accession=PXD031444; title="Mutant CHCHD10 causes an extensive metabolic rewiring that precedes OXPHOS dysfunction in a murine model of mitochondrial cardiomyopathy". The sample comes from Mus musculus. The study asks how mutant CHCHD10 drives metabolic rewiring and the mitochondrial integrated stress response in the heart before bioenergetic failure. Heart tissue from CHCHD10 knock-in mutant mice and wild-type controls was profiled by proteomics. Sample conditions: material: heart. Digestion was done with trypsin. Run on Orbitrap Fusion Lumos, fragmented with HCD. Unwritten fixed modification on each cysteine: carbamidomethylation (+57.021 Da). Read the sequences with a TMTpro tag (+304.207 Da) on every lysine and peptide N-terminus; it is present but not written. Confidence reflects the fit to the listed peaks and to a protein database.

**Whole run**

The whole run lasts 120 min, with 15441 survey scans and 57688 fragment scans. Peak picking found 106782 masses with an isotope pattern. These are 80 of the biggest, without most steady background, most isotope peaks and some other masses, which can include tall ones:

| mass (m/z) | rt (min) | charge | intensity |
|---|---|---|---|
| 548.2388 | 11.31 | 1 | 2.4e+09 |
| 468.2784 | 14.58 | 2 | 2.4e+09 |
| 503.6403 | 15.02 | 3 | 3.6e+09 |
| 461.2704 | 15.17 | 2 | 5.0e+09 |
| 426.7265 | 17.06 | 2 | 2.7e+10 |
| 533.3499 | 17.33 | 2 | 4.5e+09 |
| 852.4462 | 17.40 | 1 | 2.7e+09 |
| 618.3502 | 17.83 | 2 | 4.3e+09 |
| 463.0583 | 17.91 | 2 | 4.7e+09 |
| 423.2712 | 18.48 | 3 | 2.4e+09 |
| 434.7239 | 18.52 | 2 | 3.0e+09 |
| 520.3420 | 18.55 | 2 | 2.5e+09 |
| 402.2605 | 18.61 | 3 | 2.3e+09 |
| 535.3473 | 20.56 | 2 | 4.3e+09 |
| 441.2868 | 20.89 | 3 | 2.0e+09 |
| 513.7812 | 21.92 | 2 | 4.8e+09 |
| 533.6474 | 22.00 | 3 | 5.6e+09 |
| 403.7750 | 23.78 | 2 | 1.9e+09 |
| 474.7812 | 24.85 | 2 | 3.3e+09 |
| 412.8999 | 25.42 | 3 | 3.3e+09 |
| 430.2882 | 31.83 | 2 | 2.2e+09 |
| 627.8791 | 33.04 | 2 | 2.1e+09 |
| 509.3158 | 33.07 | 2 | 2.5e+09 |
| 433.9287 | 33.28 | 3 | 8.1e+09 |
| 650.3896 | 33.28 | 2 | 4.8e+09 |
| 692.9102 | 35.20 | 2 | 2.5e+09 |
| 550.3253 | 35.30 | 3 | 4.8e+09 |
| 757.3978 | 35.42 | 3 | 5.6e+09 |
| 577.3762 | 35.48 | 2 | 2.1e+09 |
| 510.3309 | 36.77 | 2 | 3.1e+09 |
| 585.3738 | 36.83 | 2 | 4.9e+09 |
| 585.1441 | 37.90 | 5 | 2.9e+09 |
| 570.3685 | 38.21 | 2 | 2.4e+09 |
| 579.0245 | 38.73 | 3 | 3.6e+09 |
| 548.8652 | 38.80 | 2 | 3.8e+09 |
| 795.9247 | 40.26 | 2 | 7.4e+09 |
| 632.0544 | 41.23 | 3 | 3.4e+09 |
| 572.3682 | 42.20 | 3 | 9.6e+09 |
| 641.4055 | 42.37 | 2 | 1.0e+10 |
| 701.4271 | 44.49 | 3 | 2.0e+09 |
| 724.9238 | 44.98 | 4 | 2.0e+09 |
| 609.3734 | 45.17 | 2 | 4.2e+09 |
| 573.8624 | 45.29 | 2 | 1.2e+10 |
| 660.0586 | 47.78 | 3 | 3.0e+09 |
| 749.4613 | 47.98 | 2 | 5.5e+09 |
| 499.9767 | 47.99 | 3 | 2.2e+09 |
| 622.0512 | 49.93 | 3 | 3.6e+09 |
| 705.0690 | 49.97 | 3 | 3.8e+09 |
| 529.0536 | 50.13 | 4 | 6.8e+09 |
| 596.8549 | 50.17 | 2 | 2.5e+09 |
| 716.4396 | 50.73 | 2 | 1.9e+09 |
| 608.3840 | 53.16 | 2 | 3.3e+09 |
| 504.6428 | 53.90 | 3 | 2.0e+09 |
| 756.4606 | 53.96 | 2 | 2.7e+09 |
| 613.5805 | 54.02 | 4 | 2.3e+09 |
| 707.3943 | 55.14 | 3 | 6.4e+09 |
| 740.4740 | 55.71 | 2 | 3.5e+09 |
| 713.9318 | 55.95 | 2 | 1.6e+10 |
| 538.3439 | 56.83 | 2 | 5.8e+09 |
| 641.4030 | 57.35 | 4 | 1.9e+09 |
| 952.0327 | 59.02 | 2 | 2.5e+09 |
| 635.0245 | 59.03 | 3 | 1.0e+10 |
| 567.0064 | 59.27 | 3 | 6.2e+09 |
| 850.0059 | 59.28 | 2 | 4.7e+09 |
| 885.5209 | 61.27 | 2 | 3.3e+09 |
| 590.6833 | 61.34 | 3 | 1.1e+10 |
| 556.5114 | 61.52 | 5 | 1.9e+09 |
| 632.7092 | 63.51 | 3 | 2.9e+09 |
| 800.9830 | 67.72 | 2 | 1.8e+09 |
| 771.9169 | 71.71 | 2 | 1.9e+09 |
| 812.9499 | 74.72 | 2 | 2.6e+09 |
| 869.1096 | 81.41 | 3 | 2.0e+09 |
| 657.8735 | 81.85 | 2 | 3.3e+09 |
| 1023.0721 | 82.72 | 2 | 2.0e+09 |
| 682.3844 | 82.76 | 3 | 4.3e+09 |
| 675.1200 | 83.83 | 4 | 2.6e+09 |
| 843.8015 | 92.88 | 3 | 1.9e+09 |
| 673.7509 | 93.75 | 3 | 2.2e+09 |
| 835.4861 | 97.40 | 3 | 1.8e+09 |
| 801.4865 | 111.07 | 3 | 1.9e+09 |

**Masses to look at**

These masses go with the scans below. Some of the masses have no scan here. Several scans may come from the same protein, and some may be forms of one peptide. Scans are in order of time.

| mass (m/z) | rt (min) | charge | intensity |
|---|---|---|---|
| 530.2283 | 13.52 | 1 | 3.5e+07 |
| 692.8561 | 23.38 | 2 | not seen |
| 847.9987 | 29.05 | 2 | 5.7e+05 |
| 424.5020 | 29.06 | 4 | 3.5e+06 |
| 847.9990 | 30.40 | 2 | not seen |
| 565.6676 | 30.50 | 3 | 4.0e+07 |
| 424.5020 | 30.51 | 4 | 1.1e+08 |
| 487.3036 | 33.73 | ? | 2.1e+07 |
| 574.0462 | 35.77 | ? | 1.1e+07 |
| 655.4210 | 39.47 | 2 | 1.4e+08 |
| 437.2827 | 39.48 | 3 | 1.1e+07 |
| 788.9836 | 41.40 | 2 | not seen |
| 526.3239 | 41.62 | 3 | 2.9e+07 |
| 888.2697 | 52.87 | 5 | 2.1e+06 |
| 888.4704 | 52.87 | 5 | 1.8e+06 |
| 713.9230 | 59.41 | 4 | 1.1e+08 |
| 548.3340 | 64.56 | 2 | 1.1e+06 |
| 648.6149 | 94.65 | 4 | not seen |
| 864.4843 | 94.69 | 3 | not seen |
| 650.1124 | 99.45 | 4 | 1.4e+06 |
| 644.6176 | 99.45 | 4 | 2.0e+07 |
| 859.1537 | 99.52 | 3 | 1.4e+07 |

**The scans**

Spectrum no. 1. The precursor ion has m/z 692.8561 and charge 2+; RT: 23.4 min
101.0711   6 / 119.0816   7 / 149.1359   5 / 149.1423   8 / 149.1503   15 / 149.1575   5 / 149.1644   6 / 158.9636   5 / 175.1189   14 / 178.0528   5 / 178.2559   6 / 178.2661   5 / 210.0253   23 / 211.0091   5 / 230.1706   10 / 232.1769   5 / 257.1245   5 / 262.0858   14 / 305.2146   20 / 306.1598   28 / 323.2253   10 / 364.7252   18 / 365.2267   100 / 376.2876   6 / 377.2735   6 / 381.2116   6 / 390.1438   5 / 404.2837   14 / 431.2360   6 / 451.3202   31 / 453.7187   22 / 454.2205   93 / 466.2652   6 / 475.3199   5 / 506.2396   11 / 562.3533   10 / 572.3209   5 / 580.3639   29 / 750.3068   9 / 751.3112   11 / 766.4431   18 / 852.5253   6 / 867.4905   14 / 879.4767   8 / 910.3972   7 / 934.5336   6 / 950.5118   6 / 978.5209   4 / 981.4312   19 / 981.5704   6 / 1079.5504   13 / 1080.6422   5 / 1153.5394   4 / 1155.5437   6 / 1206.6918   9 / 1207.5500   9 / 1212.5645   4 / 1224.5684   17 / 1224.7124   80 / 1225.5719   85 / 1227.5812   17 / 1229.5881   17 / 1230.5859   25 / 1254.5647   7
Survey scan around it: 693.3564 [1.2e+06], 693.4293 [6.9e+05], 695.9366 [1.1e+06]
Peak annotations: 175.1189 = y1 +R; 306.1598 = y2 +M; 506.2396 = y4 +AE; 910.3972 = y8; 981.4312 = y9 +A; 404.2837 = b1 +V; 475.3199 = b2 +A; 562.3533 = b3 +S; 879.4767 = b6 +STE; 950.5118 = b7 +A; 1079.5504 = b8 +E; 376.2876 = a1; 305.2146 = cleaved tag
Rank 1: VASSTEAEMR
Conf.: 90%
Close rivals: none

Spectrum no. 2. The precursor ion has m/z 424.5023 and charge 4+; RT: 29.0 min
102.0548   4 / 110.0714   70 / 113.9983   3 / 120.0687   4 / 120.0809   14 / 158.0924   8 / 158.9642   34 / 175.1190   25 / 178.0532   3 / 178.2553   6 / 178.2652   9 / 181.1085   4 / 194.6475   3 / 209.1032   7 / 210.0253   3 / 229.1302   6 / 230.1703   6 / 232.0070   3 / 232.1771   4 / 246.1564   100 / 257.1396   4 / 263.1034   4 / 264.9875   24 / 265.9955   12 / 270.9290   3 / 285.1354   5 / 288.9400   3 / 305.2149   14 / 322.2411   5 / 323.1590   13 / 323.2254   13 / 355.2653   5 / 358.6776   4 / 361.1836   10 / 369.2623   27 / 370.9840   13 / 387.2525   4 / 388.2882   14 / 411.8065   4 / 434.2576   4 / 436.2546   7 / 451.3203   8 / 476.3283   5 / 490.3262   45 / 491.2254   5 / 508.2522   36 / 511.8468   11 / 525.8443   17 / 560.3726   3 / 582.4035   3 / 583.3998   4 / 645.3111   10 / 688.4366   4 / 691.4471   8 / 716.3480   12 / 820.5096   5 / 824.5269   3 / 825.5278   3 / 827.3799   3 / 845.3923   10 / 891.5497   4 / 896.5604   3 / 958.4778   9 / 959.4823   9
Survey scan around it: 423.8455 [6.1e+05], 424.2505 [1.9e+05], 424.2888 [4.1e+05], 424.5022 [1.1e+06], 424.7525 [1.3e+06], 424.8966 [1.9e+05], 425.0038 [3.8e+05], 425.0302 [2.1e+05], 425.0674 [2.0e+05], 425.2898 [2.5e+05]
Peak annotations: 175.1190 = y1 +R; 246.1564 = y2 +A; 361.1836 = y3 +D; 508.2522 = y4 +F; 645.3111 = y5 +H; 323.1590 = y5++; 716.3480 = y6 +A; 358.6776 = y6++; 845.3923 = y7 +E; 958.4778 = y8 +I; 369.2623 = b1++ +K; 490.3262 = b3++ +IE; 525.8443 = b4++ +A; 158.0924 = y1-NH3; 229.1302 = y2-NH3; 491.2254 = y4-NH3; 827.3799 = y7-H2O; 181.1085 = int. AH-CO; 209.1032 = int. AH; 257.1396 = int. HF-CO; 263.1034 = int. FD; 285.1354 = int. HF; 102.0548 = immonium E; 110.0714 = immonium H; 120.0809 = immonium F; 305.2149 = cleaved tag; 959.4823 = y8 13C
Rank 1: KIEAHFDAR
Conf.: 99%
Close rivals: none

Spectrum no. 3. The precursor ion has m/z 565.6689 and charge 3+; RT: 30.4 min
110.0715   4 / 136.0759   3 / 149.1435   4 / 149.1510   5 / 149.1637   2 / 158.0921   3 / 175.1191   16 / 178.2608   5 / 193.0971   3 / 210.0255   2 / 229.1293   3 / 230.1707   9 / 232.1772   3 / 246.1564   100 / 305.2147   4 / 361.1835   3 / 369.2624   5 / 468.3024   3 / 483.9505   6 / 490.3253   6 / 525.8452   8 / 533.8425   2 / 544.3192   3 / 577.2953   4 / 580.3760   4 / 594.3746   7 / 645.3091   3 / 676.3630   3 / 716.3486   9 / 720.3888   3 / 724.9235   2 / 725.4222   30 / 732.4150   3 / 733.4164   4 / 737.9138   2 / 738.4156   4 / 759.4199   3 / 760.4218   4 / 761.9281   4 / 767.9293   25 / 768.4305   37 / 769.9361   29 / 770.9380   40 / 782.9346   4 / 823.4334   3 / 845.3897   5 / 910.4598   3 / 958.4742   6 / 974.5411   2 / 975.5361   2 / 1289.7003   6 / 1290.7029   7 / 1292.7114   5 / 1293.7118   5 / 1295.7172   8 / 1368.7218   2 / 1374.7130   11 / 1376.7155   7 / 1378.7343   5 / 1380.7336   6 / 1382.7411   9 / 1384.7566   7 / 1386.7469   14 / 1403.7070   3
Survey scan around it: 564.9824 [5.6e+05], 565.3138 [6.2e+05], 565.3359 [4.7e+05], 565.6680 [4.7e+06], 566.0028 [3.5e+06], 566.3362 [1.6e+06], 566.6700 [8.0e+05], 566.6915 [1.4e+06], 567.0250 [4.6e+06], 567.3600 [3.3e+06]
The same neutral mass as scan 2, at another charge. The peaks in common include scan 2's b4++, y1, y2, y3, y5, y6, y7 and y8.
Peak annotations: 175.1191 = y1 +R; 246.1564 = y2 +A; 361.1835 = y3 +D; 645.3091 = y5 +HF; 716.3486 = y6 +A; 845.3897 = y7 +E; 958.4742 = y8 +I; 369.2624 = b1++ +K; 490.3253 = b3++ +IE; 525.8452 = b4++ +A; 594.3746 = b5++ +H; 725.4222 = b7++ +FD; 158.0921 = y1-NH3; 229.1293 = y2-NH3; 110.0715 = immonium H; 305.2147 = cleaved tag
Rank 1: KIEAHFDAR
Conf.: 99%
Close rivals: none

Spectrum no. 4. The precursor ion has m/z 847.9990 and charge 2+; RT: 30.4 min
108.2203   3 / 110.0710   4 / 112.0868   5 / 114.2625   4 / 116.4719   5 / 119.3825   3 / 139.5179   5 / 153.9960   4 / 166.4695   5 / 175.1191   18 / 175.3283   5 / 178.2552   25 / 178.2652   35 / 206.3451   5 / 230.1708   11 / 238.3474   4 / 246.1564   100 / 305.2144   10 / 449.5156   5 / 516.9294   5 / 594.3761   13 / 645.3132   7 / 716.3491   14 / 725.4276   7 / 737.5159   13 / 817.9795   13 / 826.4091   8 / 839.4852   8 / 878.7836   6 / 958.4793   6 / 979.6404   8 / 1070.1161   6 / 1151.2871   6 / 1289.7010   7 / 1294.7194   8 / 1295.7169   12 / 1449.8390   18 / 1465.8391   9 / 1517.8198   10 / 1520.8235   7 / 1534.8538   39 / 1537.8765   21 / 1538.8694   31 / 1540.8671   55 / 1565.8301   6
Same neutral mass as scan 3, at another charge and at about the same time. Recurring here: scan 3's b5++, b7++, y1, y2, y5, y6 and y8.
Peak annotations: 175.1191 = y1 +R; 246.1564 = y2 +A; 645.3132 = y5 +HFD; 716.3491 = y6 +A; 958.4793 = y8 +IE; 737.5159 = b1 +K; 979.6404 = b3 +IE; 594.3761 = b5++ +AH; 1449.8390 = b7 +FD; 725.4276 = b7++; 839.4852 = parent-NH3++; 110.0710 = immonium H; 112.0868 = immonium R-NH3; 305.2144 = cleaved tag
Rank 1: KIEAHFDAR
Conf.: 98%
Close rivals: none

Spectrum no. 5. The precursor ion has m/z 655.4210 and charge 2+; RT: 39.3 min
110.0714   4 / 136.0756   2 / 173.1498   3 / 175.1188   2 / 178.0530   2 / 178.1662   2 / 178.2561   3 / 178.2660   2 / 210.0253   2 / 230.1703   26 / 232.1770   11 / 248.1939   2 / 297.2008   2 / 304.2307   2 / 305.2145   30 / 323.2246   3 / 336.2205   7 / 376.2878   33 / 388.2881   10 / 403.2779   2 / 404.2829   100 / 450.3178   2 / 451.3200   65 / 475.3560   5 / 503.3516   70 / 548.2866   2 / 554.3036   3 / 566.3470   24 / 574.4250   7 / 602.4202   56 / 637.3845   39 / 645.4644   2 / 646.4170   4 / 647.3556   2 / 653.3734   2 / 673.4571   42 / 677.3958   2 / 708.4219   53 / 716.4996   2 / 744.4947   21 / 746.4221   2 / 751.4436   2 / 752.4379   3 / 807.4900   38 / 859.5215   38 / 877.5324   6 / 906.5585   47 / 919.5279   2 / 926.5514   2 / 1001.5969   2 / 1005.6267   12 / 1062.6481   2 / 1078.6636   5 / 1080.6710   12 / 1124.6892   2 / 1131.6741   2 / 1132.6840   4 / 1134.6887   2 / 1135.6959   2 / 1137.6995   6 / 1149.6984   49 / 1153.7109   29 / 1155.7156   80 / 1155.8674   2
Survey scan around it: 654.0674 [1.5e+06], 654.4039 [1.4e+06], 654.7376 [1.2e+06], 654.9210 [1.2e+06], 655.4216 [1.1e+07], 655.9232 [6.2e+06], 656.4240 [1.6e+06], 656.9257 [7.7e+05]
Peak annotations: 451.3200 = y1 +K; 566.3470 = y2 +D; 637.3845 = y3 +A; 708.4219 = y4 +A; 807.4900 = y5 +V; 906.5585 = y6 +V; 404.2829 = b1 +V; 503.3516 = b2 +V; 602.4202 = b3 +V; 673.4571 = b4 +A; 744.4947 = b5 +A; 859.5215 = b6 +D; 376.2878 = a1; 475.3560 = a2; 574.4250 = a3; 645.4644 = a4; 716.4996 = a5; 646.4170 = parent-H2O++; 305.2145 = cleaved tag
Rank 1: VVVAADK
Conf.: 99%
Close rivals: none

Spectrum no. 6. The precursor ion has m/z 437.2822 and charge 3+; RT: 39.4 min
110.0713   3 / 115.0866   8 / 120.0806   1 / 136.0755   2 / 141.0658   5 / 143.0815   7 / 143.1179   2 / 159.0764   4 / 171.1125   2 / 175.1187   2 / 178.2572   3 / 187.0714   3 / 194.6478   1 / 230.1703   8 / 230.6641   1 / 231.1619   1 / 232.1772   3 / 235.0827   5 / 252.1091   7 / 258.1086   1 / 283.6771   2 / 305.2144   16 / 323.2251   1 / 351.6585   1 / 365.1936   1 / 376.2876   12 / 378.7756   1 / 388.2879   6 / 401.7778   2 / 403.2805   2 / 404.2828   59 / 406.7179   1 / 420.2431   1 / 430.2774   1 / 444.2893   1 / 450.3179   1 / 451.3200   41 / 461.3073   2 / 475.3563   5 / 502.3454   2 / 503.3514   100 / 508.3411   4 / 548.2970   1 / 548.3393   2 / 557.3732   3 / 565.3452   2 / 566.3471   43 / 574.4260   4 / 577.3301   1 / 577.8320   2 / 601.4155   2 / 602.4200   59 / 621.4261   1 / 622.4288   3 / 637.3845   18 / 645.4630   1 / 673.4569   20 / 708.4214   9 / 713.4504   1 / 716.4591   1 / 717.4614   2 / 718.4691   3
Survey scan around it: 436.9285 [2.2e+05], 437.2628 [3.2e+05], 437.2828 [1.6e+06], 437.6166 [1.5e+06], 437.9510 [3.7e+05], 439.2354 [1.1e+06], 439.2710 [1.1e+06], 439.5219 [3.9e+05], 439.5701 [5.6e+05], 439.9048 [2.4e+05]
The same neutral mass as scan 5, at another charge and at about the same time. The peaks in common include that scan's b1, b2, b3, b4, y1, y2, y3 and y4.
Peak annotations: 451.3200 = y1 +K; 566.3471 = y2 +D; 283.6771 = y2++; 637.3845 = y3 +A; 708.4214 = y4 +A; 404.2828 = b1 +V; 503.3514 = b2 +V; 602.4200 = b3 +V; 673.4569 = b4 +A; 548.3393 = y2-H2O; 376.2876 = a1; 475.3563 = a2; 574.4260 = a3; 645.4630 = a4; 115.0866 = int. AA-CO; 143.0815 = int. AA; 143.1179 = int. VA-CO; 159.0764 = int. AD-CO; 171.1125 = int. VA; 187.0714 = int. AD; 258.1086 = int. AAD; 305.2144 = cleaved tag
Rank 1: VVVAADK
Conf.: 99%
Close rivals: none

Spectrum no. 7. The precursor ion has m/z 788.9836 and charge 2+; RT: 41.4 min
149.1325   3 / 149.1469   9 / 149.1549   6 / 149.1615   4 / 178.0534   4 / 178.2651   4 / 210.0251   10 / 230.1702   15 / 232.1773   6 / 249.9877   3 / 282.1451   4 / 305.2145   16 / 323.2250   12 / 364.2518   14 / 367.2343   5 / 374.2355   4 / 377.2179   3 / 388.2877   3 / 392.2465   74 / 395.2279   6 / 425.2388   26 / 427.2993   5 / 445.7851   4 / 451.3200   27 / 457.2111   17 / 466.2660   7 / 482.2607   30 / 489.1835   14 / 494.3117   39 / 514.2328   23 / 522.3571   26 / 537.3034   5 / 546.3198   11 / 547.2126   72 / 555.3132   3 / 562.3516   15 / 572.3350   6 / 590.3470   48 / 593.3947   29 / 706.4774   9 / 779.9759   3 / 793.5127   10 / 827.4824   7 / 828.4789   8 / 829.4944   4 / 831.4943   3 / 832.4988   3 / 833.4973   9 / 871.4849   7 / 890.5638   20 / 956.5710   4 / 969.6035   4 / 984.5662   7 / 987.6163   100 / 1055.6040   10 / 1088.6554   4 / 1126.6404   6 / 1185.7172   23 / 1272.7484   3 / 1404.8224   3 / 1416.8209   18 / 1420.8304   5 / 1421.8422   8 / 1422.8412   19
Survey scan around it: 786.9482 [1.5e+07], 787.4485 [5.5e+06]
Peak annotations: 451.3200 = y1 +K; 522.3571 = y2 +A; 593.3947 = y3 +A; 706.4774 = y4 +I; 793.5127 = y5 +S; 890.5638 = y6 +P; 445.7851 = y6++; 987.6163 = y7 +P; 494.3117 = y7++; 1088.6554 = y8 +T; 1185.7172 = y9 +P; 392.2465 = b1 +S; 590.3470 = b3 +PT; 871.4849 = b6 +PPS; 984.5662 = b7 +I; 1055.6040 = b8 +A; 1126.6404 = b9 +A; 969.6035 = y7-H2O; 572.3350 = b3-H2O; 364.2518 = a1; 562.3516 = a3; 956.5710 = a7; 779.9759 = parent-H2O++; 282.1451 = int. PPS; 395.2279 = int. PPSI; 466.2660 = int. PPSIA; 537.3034 = int. PPSIAA; 305.2145 = cleaved tag
Rank 1: SPTPPSIAAK
Conf.: 99%
Close rivals: none

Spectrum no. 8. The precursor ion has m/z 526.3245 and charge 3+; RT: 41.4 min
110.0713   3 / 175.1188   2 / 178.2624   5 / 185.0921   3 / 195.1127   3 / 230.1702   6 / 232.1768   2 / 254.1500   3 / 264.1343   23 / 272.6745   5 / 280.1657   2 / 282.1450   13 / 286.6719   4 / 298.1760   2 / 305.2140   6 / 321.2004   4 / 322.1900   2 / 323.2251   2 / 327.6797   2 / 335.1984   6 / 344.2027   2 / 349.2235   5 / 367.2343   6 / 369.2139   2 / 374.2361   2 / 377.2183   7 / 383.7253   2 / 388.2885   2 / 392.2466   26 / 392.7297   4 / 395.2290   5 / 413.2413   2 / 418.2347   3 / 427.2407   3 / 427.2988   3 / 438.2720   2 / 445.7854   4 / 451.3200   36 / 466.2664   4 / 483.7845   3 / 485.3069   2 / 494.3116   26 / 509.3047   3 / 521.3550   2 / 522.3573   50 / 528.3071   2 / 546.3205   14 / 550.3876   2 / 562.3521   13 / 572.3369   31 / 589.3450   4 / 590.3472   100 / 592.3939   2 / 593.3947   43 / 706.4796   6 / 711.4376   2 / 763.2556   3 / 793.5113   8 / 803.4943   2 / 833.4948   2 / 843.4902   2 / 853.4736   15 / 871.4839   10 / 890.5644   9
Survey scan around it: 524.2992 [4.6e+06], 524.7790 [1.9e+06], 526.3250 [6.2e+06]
The same neutral mass as scan 7, at another charge and at about the same time. Shared peaks include scan 7's y1, y2, y3, y4, y5, y6, y6++ and y7++.
Peak annotations: 451.3200 = y1 +K; 522.3573 = y2 +A; 593.3947 = y3 +A; 706.4796 = y4 +I; 793.5113 = y5 +S; 890.5644 = y6 +P; 445.7854 = y6++; 494.3116 = y7++ +P; 392.2466 = b1 +S; 590.3472 = b3 +PT; 871.4839 = b6 +PPS; 485.3069 = y7-H2O++; 572.3369 = b3-H2O; 853.4736 = b6-H2O; 562.3521 = a3; 843.4902 = a6; 185.0921 = int. PS; 195.1127 = int. PP; 264.1343 = int. PPS-H2O; 280.1657 = int. PSI-H2O; 282.1450 = int. PPS; 298.1760 = int. PSI; 369.2139 = int. PSIA; 395.2290 = int. PPSI; 466.2664 = int. PPSIA; 305.2140 = cleaved tag
Rank 1: SPTPPSIAAK
Conf.: 99%
Close rivals: none

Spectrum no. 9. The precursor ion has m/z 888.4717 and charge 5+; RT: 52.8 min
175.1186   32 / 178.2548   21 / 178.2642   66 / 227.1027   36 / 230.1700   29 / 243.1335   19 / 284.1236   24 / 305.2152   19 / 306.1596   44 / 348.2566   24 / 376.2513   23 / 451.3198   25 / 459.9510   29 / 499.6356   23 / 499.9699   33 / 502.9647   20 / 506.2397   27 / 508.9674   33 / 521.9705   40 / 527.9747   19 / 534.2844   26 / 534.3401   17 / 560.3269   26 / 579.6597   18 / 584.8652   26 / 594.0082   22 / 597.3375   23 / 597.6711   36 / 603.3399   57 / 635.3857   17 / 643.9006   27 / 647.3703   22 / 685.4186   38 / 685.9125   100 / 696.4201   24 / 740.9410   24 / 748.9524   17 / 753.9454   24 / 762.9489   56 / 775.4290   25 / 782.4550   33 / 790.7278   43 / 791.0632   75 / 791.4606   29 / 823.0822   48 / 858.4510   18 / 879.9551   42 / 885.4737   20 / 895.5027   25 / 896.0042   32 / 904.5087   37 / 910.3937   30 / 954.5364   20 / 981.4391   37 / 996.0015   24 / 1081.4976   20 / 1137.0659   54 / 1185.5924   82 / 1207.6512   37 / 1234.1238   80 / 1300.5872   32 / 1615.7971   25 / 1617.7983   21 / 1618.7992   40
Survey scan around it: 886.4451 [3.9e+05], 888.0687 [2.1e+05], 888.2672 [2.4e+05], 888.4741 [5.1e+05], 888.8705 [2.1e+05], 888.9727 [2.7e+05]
Peak annotations: 175.1186 = y1 +R; 306.1596 = y2 +M; 506.2397 = y4 +AE; 910.3937 = y8; 981.4391 = y9 +A; 1300.5872 = y12 +GYV; 1137.0659 = y17++; 1185.5924 = y18++ +P; 790.7278 = y18+++; 1234.1238 = y19++ +P; 823.0822 = y19+++; 534.3401 = b4++; 584.8652 = b5++ +T; 635.3857 = b6++ +T; 284.1236 = int. GPE; 305.2152 = cleaved tag; 791.0632 = y18+++ 13C
Rank 1: KTQTTTM[Oxidation]ATGPEVPPPWKQEGYVASSTEAEMR with an M+1 precursor
Conf.: 80%
Close rivals: KTQTTTMATGP[Oxidation]EVPPPWKQEGYVASSTEAEMR with an M+1 precursor, probability 5%
Same sequence; the site is what is uncertain.

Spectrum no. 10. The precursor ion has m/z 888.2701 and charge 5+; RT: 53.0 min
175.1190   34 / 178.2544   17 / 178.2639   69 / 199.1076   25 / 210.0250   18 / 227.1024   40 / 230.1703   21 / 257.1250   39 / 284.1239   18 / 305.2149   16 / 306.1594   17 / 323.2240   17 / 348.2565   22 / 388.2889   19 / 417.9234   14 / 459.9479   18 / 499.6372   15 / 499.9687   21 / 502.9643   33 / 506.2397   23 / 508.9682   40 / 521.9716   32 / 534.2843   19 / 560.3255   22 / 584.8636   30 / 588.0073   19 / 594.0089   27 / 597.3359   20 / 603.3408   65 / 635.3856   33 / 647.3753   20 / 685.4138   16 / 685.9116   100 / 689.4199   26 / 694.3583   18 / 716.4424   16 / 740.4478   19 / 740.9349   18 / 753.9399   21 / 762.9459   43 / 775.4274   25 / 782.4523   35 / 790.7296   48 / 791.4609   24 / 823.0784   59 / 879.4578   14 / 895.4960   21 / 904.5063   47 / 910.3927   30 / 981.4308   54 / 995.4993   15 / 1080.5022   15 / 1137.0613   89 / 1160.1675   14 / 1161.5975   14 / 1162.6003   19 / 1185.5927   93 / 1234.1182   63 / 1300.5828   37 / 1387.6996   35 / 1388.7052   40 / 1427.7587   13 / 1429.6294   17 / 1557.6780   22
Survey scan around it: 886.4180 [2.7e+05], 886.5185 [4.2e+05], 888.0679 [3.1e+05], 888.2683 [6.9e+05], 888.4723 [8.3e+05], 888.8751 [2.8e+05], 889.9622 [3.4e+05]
Against scan 1, this peptide measures about 3052.62 Da heavier. The peaks in common include that scan's y1, y2, y4, y8 and y9.
Peak annotations: 175.1190 = y1 +R; 306.1594 = y2 +M; 506.2397 = y4 +AE; 910.3927 = y8; 981.4308 = y9 +A; 1080.5022 = y10 +V; 1300.5828 = y12 +GY; 1429.6294 = y13 +E; 1557.6780 = y14 +Q; 995.4993 = y15++ +K; 1137.0613 = y17++ +PW; 1185.5927 = y18++ +P; 790.7296 = y18+++; 1234.1182 = y19++ +P; 823.0784 = y19+++; 584.8636 = b5++; 635.3856 = b6++ +T; 1387.6996 = y22-H2O++; 284.1239 = int. GPE; 716.4424 = int. PWK; 305.2149 = cleaved tag
Rank 1: KTQTTTM[Oxidation]ATGPEVPPPWKQEGYVASSTEAEMR
Conf.: 90%
Close rivals: none

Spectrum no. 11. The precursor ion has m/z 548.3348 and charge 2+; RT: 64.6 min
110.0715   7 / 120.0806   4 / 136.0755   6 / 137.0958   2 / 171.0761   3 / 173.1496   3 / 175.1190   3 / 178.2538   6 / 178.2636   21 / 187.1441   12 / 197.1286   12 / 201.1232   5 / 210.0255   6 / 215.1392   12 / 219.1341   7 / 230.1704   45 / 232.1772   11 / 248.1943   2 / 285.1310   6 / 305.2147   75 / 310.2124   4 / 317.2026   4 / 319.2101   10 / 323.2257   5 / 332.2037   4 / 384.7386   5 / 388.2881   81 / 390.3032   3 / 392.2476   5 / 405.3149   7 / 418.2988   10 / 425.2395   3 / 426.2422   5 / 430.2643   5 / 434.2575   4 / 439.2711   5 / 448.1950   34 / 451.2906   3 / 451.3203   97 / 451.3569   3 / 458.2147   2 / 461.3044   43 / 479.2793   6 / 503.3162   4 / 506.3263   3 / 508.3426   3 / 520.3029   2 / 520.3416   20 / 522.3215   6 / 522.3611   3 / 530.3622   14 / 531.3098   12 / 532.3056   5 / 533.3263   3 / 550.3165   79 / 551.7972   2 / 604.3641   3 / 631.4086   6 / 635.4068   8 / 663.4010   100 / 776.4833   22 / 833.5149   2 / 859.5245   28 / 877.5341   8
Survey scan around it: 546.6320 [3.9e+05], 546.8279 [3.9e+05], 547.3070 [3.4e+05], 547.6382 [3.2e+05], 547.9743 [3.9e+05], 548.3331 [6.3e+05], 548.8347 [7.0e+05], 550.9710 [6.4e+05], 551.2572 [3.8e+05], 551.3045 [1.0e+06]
Peak annotations: 219.1341 = y2 +LS; 392.2476 = b1 +S; 479.2793 = b2 +S; 550.3165 = b3 +A; 663.4010 = b4 +I; 776.4833 = b5 +L; 877.5341 = b6 +T; 201.1232 = y2-H2O; 532.3056 = b3-H2O; 859.5245 = b6-H2O; 522.3215 = a3; 635.4068 = a4; 305.2147 = cleaved tag
Rank 1: SSAILTLS
Conf.: 99%
Close rivals: none

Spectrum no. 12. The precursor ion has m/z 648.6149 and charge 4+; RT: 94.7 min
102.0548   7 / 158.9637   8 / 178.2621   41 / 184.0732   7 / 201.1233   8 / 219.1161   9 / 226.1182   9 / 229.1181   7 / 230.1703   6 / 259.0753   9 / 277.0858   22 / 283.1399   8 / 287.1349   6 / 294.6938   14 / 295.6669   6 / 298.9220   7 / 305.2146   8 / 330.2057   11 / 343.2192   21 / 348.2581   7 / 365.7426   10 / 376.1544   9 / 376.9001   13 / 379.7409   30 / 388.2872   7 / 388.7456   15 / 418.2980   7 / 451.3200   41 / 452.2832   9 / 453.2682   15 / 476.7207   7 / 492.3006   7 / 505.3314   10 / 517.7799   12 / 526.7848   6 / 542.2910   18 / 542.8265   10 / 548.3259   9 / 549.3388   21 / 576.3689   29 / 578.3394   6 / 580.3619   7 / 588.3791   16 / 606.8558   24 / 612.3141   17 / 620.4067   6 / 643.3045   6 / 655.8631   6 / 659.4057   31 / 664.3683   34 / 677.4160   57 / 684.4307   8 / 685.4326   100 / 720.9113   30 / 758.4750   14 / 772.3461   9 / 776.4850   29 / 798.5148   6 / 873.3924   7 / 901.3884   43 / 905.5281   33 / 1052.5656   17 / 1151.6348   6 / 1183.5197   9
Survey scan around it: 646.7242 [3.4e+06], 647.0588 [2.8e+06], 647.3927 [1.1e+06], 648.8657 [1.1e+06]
Peak annotations: 451.3200 = y1 +K; 588.3791 = y2 +H; 294.6938 = y2++; 685.4326 = y3 +P; 343.2192 = y3++; 798.5148 = y4 +L; 492.3006 = y6++ +GQ; 542.8265 = y7++ +T; 578.3394 = y8++ +A; 606.8558 = y9++ +G; 664.3683 = y10++ +D; 720.9113 = y11++ +I; 505.3314 = b2 +SI; 576.3689 = b3 +A; 677.4160 = b4 +T; 776.4850 = b5 +V; 905.5281 = b6 +E; 1052.5656 = b7 +M[Oxidation]; 1151.6348 = b8 +V; 659.4057 = b4-H2O; 758.4750 = b5-H2O; 201.1233 = int. TV; 229.1181 = int. VE; 259.0753 = int. EM[Oxidation]-H2O; 277.0858 = int. EM[Oxidation]; 287.1349 = int. TGQ; 376.1544 = int. VEM[Oxidation]; 102.0548 = immonium E; 305.2146 = cleaved tag
Rank 1: SIATVEM[Oxidation]VIDGATGQLPHK
Conf.: 99%
Close rivals: none

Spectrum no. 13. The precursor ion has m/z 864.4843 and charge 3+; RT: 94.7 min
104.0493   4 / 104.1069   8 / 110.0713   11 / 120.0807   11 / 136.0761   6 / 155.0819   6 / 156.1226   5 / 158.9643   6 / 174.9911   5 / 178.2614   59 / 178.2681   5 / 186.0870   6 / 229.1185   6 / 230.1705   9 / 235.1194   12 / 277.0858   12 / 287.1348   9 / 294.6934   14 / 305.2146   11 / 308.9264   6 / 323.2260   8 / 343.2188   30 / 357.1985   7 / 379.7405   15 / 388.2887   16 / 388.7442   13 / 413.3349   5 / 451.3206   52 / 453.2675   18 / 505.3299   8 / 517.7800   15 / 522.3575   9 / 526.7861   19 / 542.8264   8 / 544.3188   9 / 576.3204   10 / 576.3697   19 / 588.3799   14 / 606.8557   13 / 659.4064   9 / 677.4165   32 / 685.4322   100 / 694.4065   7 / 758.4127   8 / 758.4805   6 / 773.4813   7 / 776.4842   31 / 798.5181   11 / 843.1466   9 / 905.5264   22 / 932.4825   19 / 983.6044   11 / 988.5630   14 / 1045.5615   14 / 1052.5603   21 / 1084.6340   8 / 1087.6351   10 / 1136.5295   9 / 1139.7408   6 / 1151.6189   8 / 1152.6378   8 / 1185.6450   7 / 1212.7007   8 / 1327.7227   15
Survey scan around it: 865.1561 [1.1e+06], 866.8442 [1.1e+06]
The same neutral mass as scan 12, at another charge and at about the same time. Shared peaks include that scan's y1, y2, y2++, y3, y3++, y4, y7++ and y9++.
Peak annotations: 451.3206 = y1 +K; 588.3799 = y2 +H; 294.6934 = y2++; 685.4322 = y3 +P; 343.2188 = y3++; 798.5181 = y4 +L; 983.6044 = y6 +GQ; 1084.6340 = y7 +T; 542.8264 = y7++; 1212.7007 = y9 +GA; 606.8557 = y9++; 1327.7227 = y10 +D; 505.3299 = b2 +SI; 576.3697 = b3 +A; 677.4165 = b4 +T; 776.4842 = b5 +V; 905.5264 = b6 +E; 1052.5603 = b7 +M[Oxidation]; 1151.6189 = b8 +V; 659.4064 = b4-H2O; 758.4805 = b5-H2O; 988.5630 = b7-CH4SO; 1087.6351 = b8-CH4SO; 843.1466 = parent-CH4SO+++; 186.0870 = int. GQ; 229.1185 = int. VE; 235.1194 = int. PH; 277.0858 = int. EM[Oxidation]; 287.1348 = int. TGQ; 110.0713 = immonium H; 305.2146 = cleaved tag
Rank 1: SIATVEM[Oxidation]VIDGATGQLPHK
Conf.: 99%
Close rivals: none

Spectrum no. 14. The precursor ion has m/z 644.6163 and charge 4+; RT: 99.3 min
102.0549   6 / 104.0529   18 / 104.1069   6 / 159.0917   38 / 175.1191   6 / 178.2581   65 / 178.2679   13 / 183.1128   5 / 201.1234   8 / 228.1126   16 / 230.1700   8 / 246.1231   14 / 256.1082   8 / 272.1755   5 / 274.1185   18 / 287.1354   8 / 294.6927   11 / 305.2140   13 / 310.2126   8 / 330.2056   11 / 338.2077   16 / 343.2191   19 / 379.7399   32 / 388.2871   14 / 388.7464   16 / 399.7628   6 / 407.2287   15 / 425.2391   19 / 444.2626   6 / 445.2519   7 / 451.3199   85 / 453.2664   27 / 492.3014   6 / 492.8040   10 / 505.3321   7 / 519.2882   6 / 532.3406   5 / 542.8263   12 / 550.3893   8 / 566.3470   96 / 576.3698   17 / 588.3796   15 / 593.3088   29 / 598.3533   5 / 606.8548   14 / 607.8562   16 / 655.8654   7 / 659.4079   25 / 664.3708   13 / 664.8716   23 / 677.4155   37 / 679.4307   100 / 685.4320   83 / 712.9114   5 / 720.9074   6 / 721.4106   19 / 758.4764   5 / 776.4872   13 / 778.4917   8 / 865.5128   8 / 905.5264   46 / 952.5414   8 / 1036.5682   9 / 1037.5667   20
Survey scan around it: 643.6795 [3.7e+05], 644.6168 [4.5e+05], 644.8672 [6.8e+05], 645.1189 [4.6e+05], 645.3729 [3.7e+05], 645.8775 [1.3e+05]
Compared with scan 12, this peptide measures about 15.99 Da lighter. The peaks in common include that scan's y2++, y3, y3++, y6++, y7++, y9++, y10++ and y11++. Shifted by that mass: that scan's b7 to 1036.5682.
Peak annotations: 451.3199 = y1 +K; 588.3796 = y2 +H; 294.6927 = y2++; 685.4320 = y3 +P; 343.2191 = y3++; 399.7628 = y4++ +L; 492.3014 = y6++ +GQ; 542.8263 = y7++ +T; 606.8548 = y9++ +GA; 664.3708 = y10++ +D; 720.9074 = y11++ +I; 505.3321 = b2 +SI; 576.3698 = b3 +A; 677.4155 = b4 +T; 776.4872 = b5 +V; 905.5264 = b6 +E; 1036.5682 = b7 +M; 659.4079 = b4-H2O; 758.4764 = b5-H2O; 287.1354 = int. TGQ; 102.0549 = immonium E; 104.0529 = immonium M; 305.2140 = cleaved tag
Rank 1: SIATVEMVIDGATGQLPHK
Conf.: 99%
Close rivals: none

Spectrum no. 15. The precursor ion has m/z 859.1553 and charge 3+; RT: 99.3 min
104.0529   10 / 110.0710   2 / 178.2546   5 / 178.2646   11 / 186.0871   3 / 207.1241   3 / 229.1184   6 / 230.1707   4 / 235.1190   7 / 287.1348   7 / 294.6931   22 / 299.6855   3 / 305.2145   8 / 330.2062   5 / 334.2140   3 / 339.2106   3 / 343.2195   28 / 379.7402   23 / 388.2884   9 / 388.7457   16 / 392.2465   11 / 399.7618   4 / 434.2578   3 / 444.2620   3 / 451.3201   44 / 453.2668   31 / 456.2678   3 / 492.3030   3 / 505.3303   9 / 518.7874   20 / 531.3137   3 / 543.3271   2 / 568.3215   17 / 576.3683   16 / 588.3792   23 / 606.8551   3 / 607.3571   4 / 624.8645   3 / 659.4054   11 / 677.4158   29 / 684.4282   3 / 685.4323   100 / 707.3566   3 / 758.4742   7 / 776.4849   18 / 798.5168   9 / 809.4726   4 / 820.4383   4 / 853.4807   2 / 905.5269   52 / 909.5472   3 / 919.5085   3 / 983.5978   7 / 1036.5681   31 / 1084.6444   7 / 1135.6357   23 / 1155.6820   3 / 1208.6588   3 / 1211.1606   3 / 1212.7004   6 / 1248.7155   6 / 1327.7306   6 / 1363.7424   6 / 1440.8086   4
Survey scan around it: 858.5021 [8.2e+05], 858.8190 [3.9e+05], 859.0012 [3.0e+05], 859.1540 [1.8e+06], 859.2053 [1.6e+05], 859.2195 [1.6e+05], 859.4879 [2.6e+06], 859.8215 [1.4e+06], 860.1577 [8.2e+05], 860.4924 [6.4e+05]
The same neutral mass as scan 14, in a different charge state and at about the same time. The peaks in common include scan 14's y1, y2, y2++, y3, y3++, y4++, y6++ and y9++.
Peak annotations: 451.3201 = y1 +K; 588.3792 = y2 +H; 294.6931 = y2++; 685.4323 = y3 +P; 343.2195 = y3++; 798.5168 = y4 +L; 399.7618 = y4++; 983.5978 = y6 +GQ; 492.3030 = y6++; 1084.6444 = y7 +T; 1155.6820 = y8 +A; 1212.7004 = y9 +G; 606.8551 = y9++; 1327.7306 = y10 +D; 1440.8086 = y11 +I; 392.2465 = b1 +S; 505.3303 = b2 +I; 576.3683 = b3 +A; 677.4158 = b4 +T; 776.4849 = b5 +V; 905.5269 = b6 +E; 1036.5681 = b7 +M; 1135.6357 = b8 +V; 1248.7155 = b9 +I; 1363.7424 = b10 +D; 909.5472 = y5-NH3; 659.4054 = b4-H2O; 758.4742 = b5-H2O; 853.4807 = parent-NH3+++; 186.0871 = int. GQ; 207.1241 = int. PH-CO; 229.1184 = int. VE; 235.1190 = int. PH; 287.1348 = int. TGQ; 104.0529 = immonium M; 110.0710 = immonium H; 305.2145 = cleaved tag; 607.3571 = y9++ 13C
Rank 1: SIATVEMVIDGATGQLPHK
Conf.: 99%
Close rivals: none

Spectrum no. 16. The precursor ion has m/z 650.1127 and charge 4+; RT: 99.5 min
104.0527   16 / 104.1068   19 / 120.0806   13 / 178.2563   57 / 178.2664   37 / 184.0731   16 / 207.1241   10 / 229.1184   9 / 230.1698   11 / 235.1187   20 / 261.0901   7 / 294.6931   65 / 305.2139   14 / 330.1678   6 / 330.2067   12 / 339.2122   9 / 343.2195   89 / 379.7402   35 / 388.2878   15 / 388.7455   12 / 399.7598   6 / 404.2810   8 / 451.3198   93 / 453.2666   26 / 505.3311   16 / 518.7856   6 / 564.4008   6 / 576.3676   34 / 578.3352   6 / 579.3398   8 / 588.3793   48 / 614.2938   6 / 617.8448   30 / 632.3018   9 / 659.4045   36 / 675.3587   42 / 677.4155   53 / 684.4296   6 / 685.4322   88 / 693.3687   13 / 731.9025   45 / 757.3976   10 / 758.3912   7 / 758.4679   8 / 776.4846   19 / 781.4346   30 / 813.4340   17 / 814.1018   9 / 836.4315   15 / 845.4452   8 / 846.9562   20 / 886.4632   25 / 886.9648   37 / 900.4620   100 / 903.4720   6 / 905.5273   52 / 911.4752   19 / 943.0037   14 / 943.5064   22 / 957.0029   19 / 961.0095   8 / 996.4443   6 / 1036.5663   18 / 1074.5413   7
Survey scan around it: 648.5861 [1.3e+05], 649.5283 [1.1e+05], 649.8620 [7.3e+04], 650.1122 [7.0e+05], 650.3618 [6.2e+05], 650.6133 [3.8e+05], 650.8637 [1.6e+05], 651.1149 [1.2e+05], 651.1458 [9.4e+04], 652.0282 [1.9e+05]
Against scan 15, this peptide measures about 21.98 Da heavier. Shared peaks include that scan's b6, b7, y1, y2, y2++, y3, y3++ and y4++.
Peak annotations: 451.3198 = y1 +K; 588.3793 = y2 +H; 294.6931 = y2++; 685.4322 = y3 +P; 343.2195 = y3++; 399.7598 = y4++ +L; 675.3587 = y10++; 731.9025 = y11++ +I; 781.4346 = y12++ +V; 846.9562 = y13++ +M; 911.4752 = y14++ +E; 961.0095 = y15++ +V; 505.3311 = b2 +SI; 576.3676 = b3 +A; 677.4155 = b4 +T; 776.4846 = b5 +V; 905.5273 = b6 +E; 1036.5663 = b7 +M; 659.4045 = b4-H2O; 758.4679 = b5-H2O; 207.1241 = int. PH-CO; 229.1184 = int. VE; 235.1187 = int. PH; 261.0901 = int. EM; 330.1678 = int. TVE; 104.0527 = immonium M; 305.2139 = cleaved tag
Rank 1: SIATVEMVIDGATGQLPHK, carrying a sodium ion in place of a proton (+21.982 Da) at an undetermined site
Conf.: 90%
Close rivals: none

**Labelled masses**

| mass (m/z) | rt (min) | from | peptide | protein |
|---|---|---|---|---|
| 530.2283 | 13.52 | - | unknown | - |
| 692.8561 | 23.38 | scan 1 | VASSTEAEMR | Ttn |
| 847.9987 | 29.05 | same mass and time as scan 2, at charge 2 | KIEAHFDAR | Ttn |
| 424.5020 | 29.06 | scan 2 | KIEAHFDAR | Ttn |
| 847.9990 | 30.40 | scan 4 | KIEAHFDAR | Ttn |
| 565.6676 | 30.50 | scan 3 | KIEAHFDAR | Ttn |
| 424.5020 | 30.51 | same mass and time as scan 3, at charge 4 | KIEAHFDAR | Ttn |
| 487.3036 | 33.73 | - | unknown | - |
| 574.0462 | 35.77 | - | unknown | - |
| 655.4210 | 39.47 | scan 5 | VVVAADK | Ttn |
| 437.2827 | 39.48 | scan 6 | VVVAADK | Ttn |
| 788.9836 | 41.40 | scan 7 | SPTPPSIAAK | Ttn |
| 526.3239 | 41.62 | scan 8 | SPTPPSIAAK | Ttn |
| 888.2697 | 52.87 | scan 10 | KTQTTTM[Oxidation]ATGPEVPPPWKQEGYVASSTEAEMR | Ttn |
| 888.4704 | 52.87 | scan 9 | KTQTTTM[Oxidation]ATGPEVPPPWKQEGYVASSTEAEMR with an M+1 precursor (site uncertain) | Ttn |
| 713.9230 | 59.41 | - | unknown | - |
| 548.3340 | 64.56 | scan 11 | SSAILTLS | a variant or close relative of Ttn |
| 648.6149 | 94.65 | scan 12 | SIATVEM[Oxidation]VIDGATGQLPHK | Ttn |
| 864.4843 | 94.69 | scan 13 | SIATVEM[Oxidation]VIDGATGQLPHK | Ttn |
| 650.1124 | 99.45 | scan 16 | SIATVEMVIDGATGQLPHK + a sodium ion in place of a proton (+21.982 Da) (site open) | Ttn |
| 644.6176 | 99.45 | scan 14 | SIATVEMVIDGATGQLPHK | Ttn |
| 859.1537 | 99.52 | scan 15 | SIATVEMVIDGATGQLPHK | Ttn |

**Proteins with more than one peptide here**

- Scans 1, 2, 3, 4, 5, 6, 7, 8, 9, 10, 11, 12, 13, 14, 15 and 16: 7 peptides of Titin (Ttn, A2ASS6) or of its close relatives.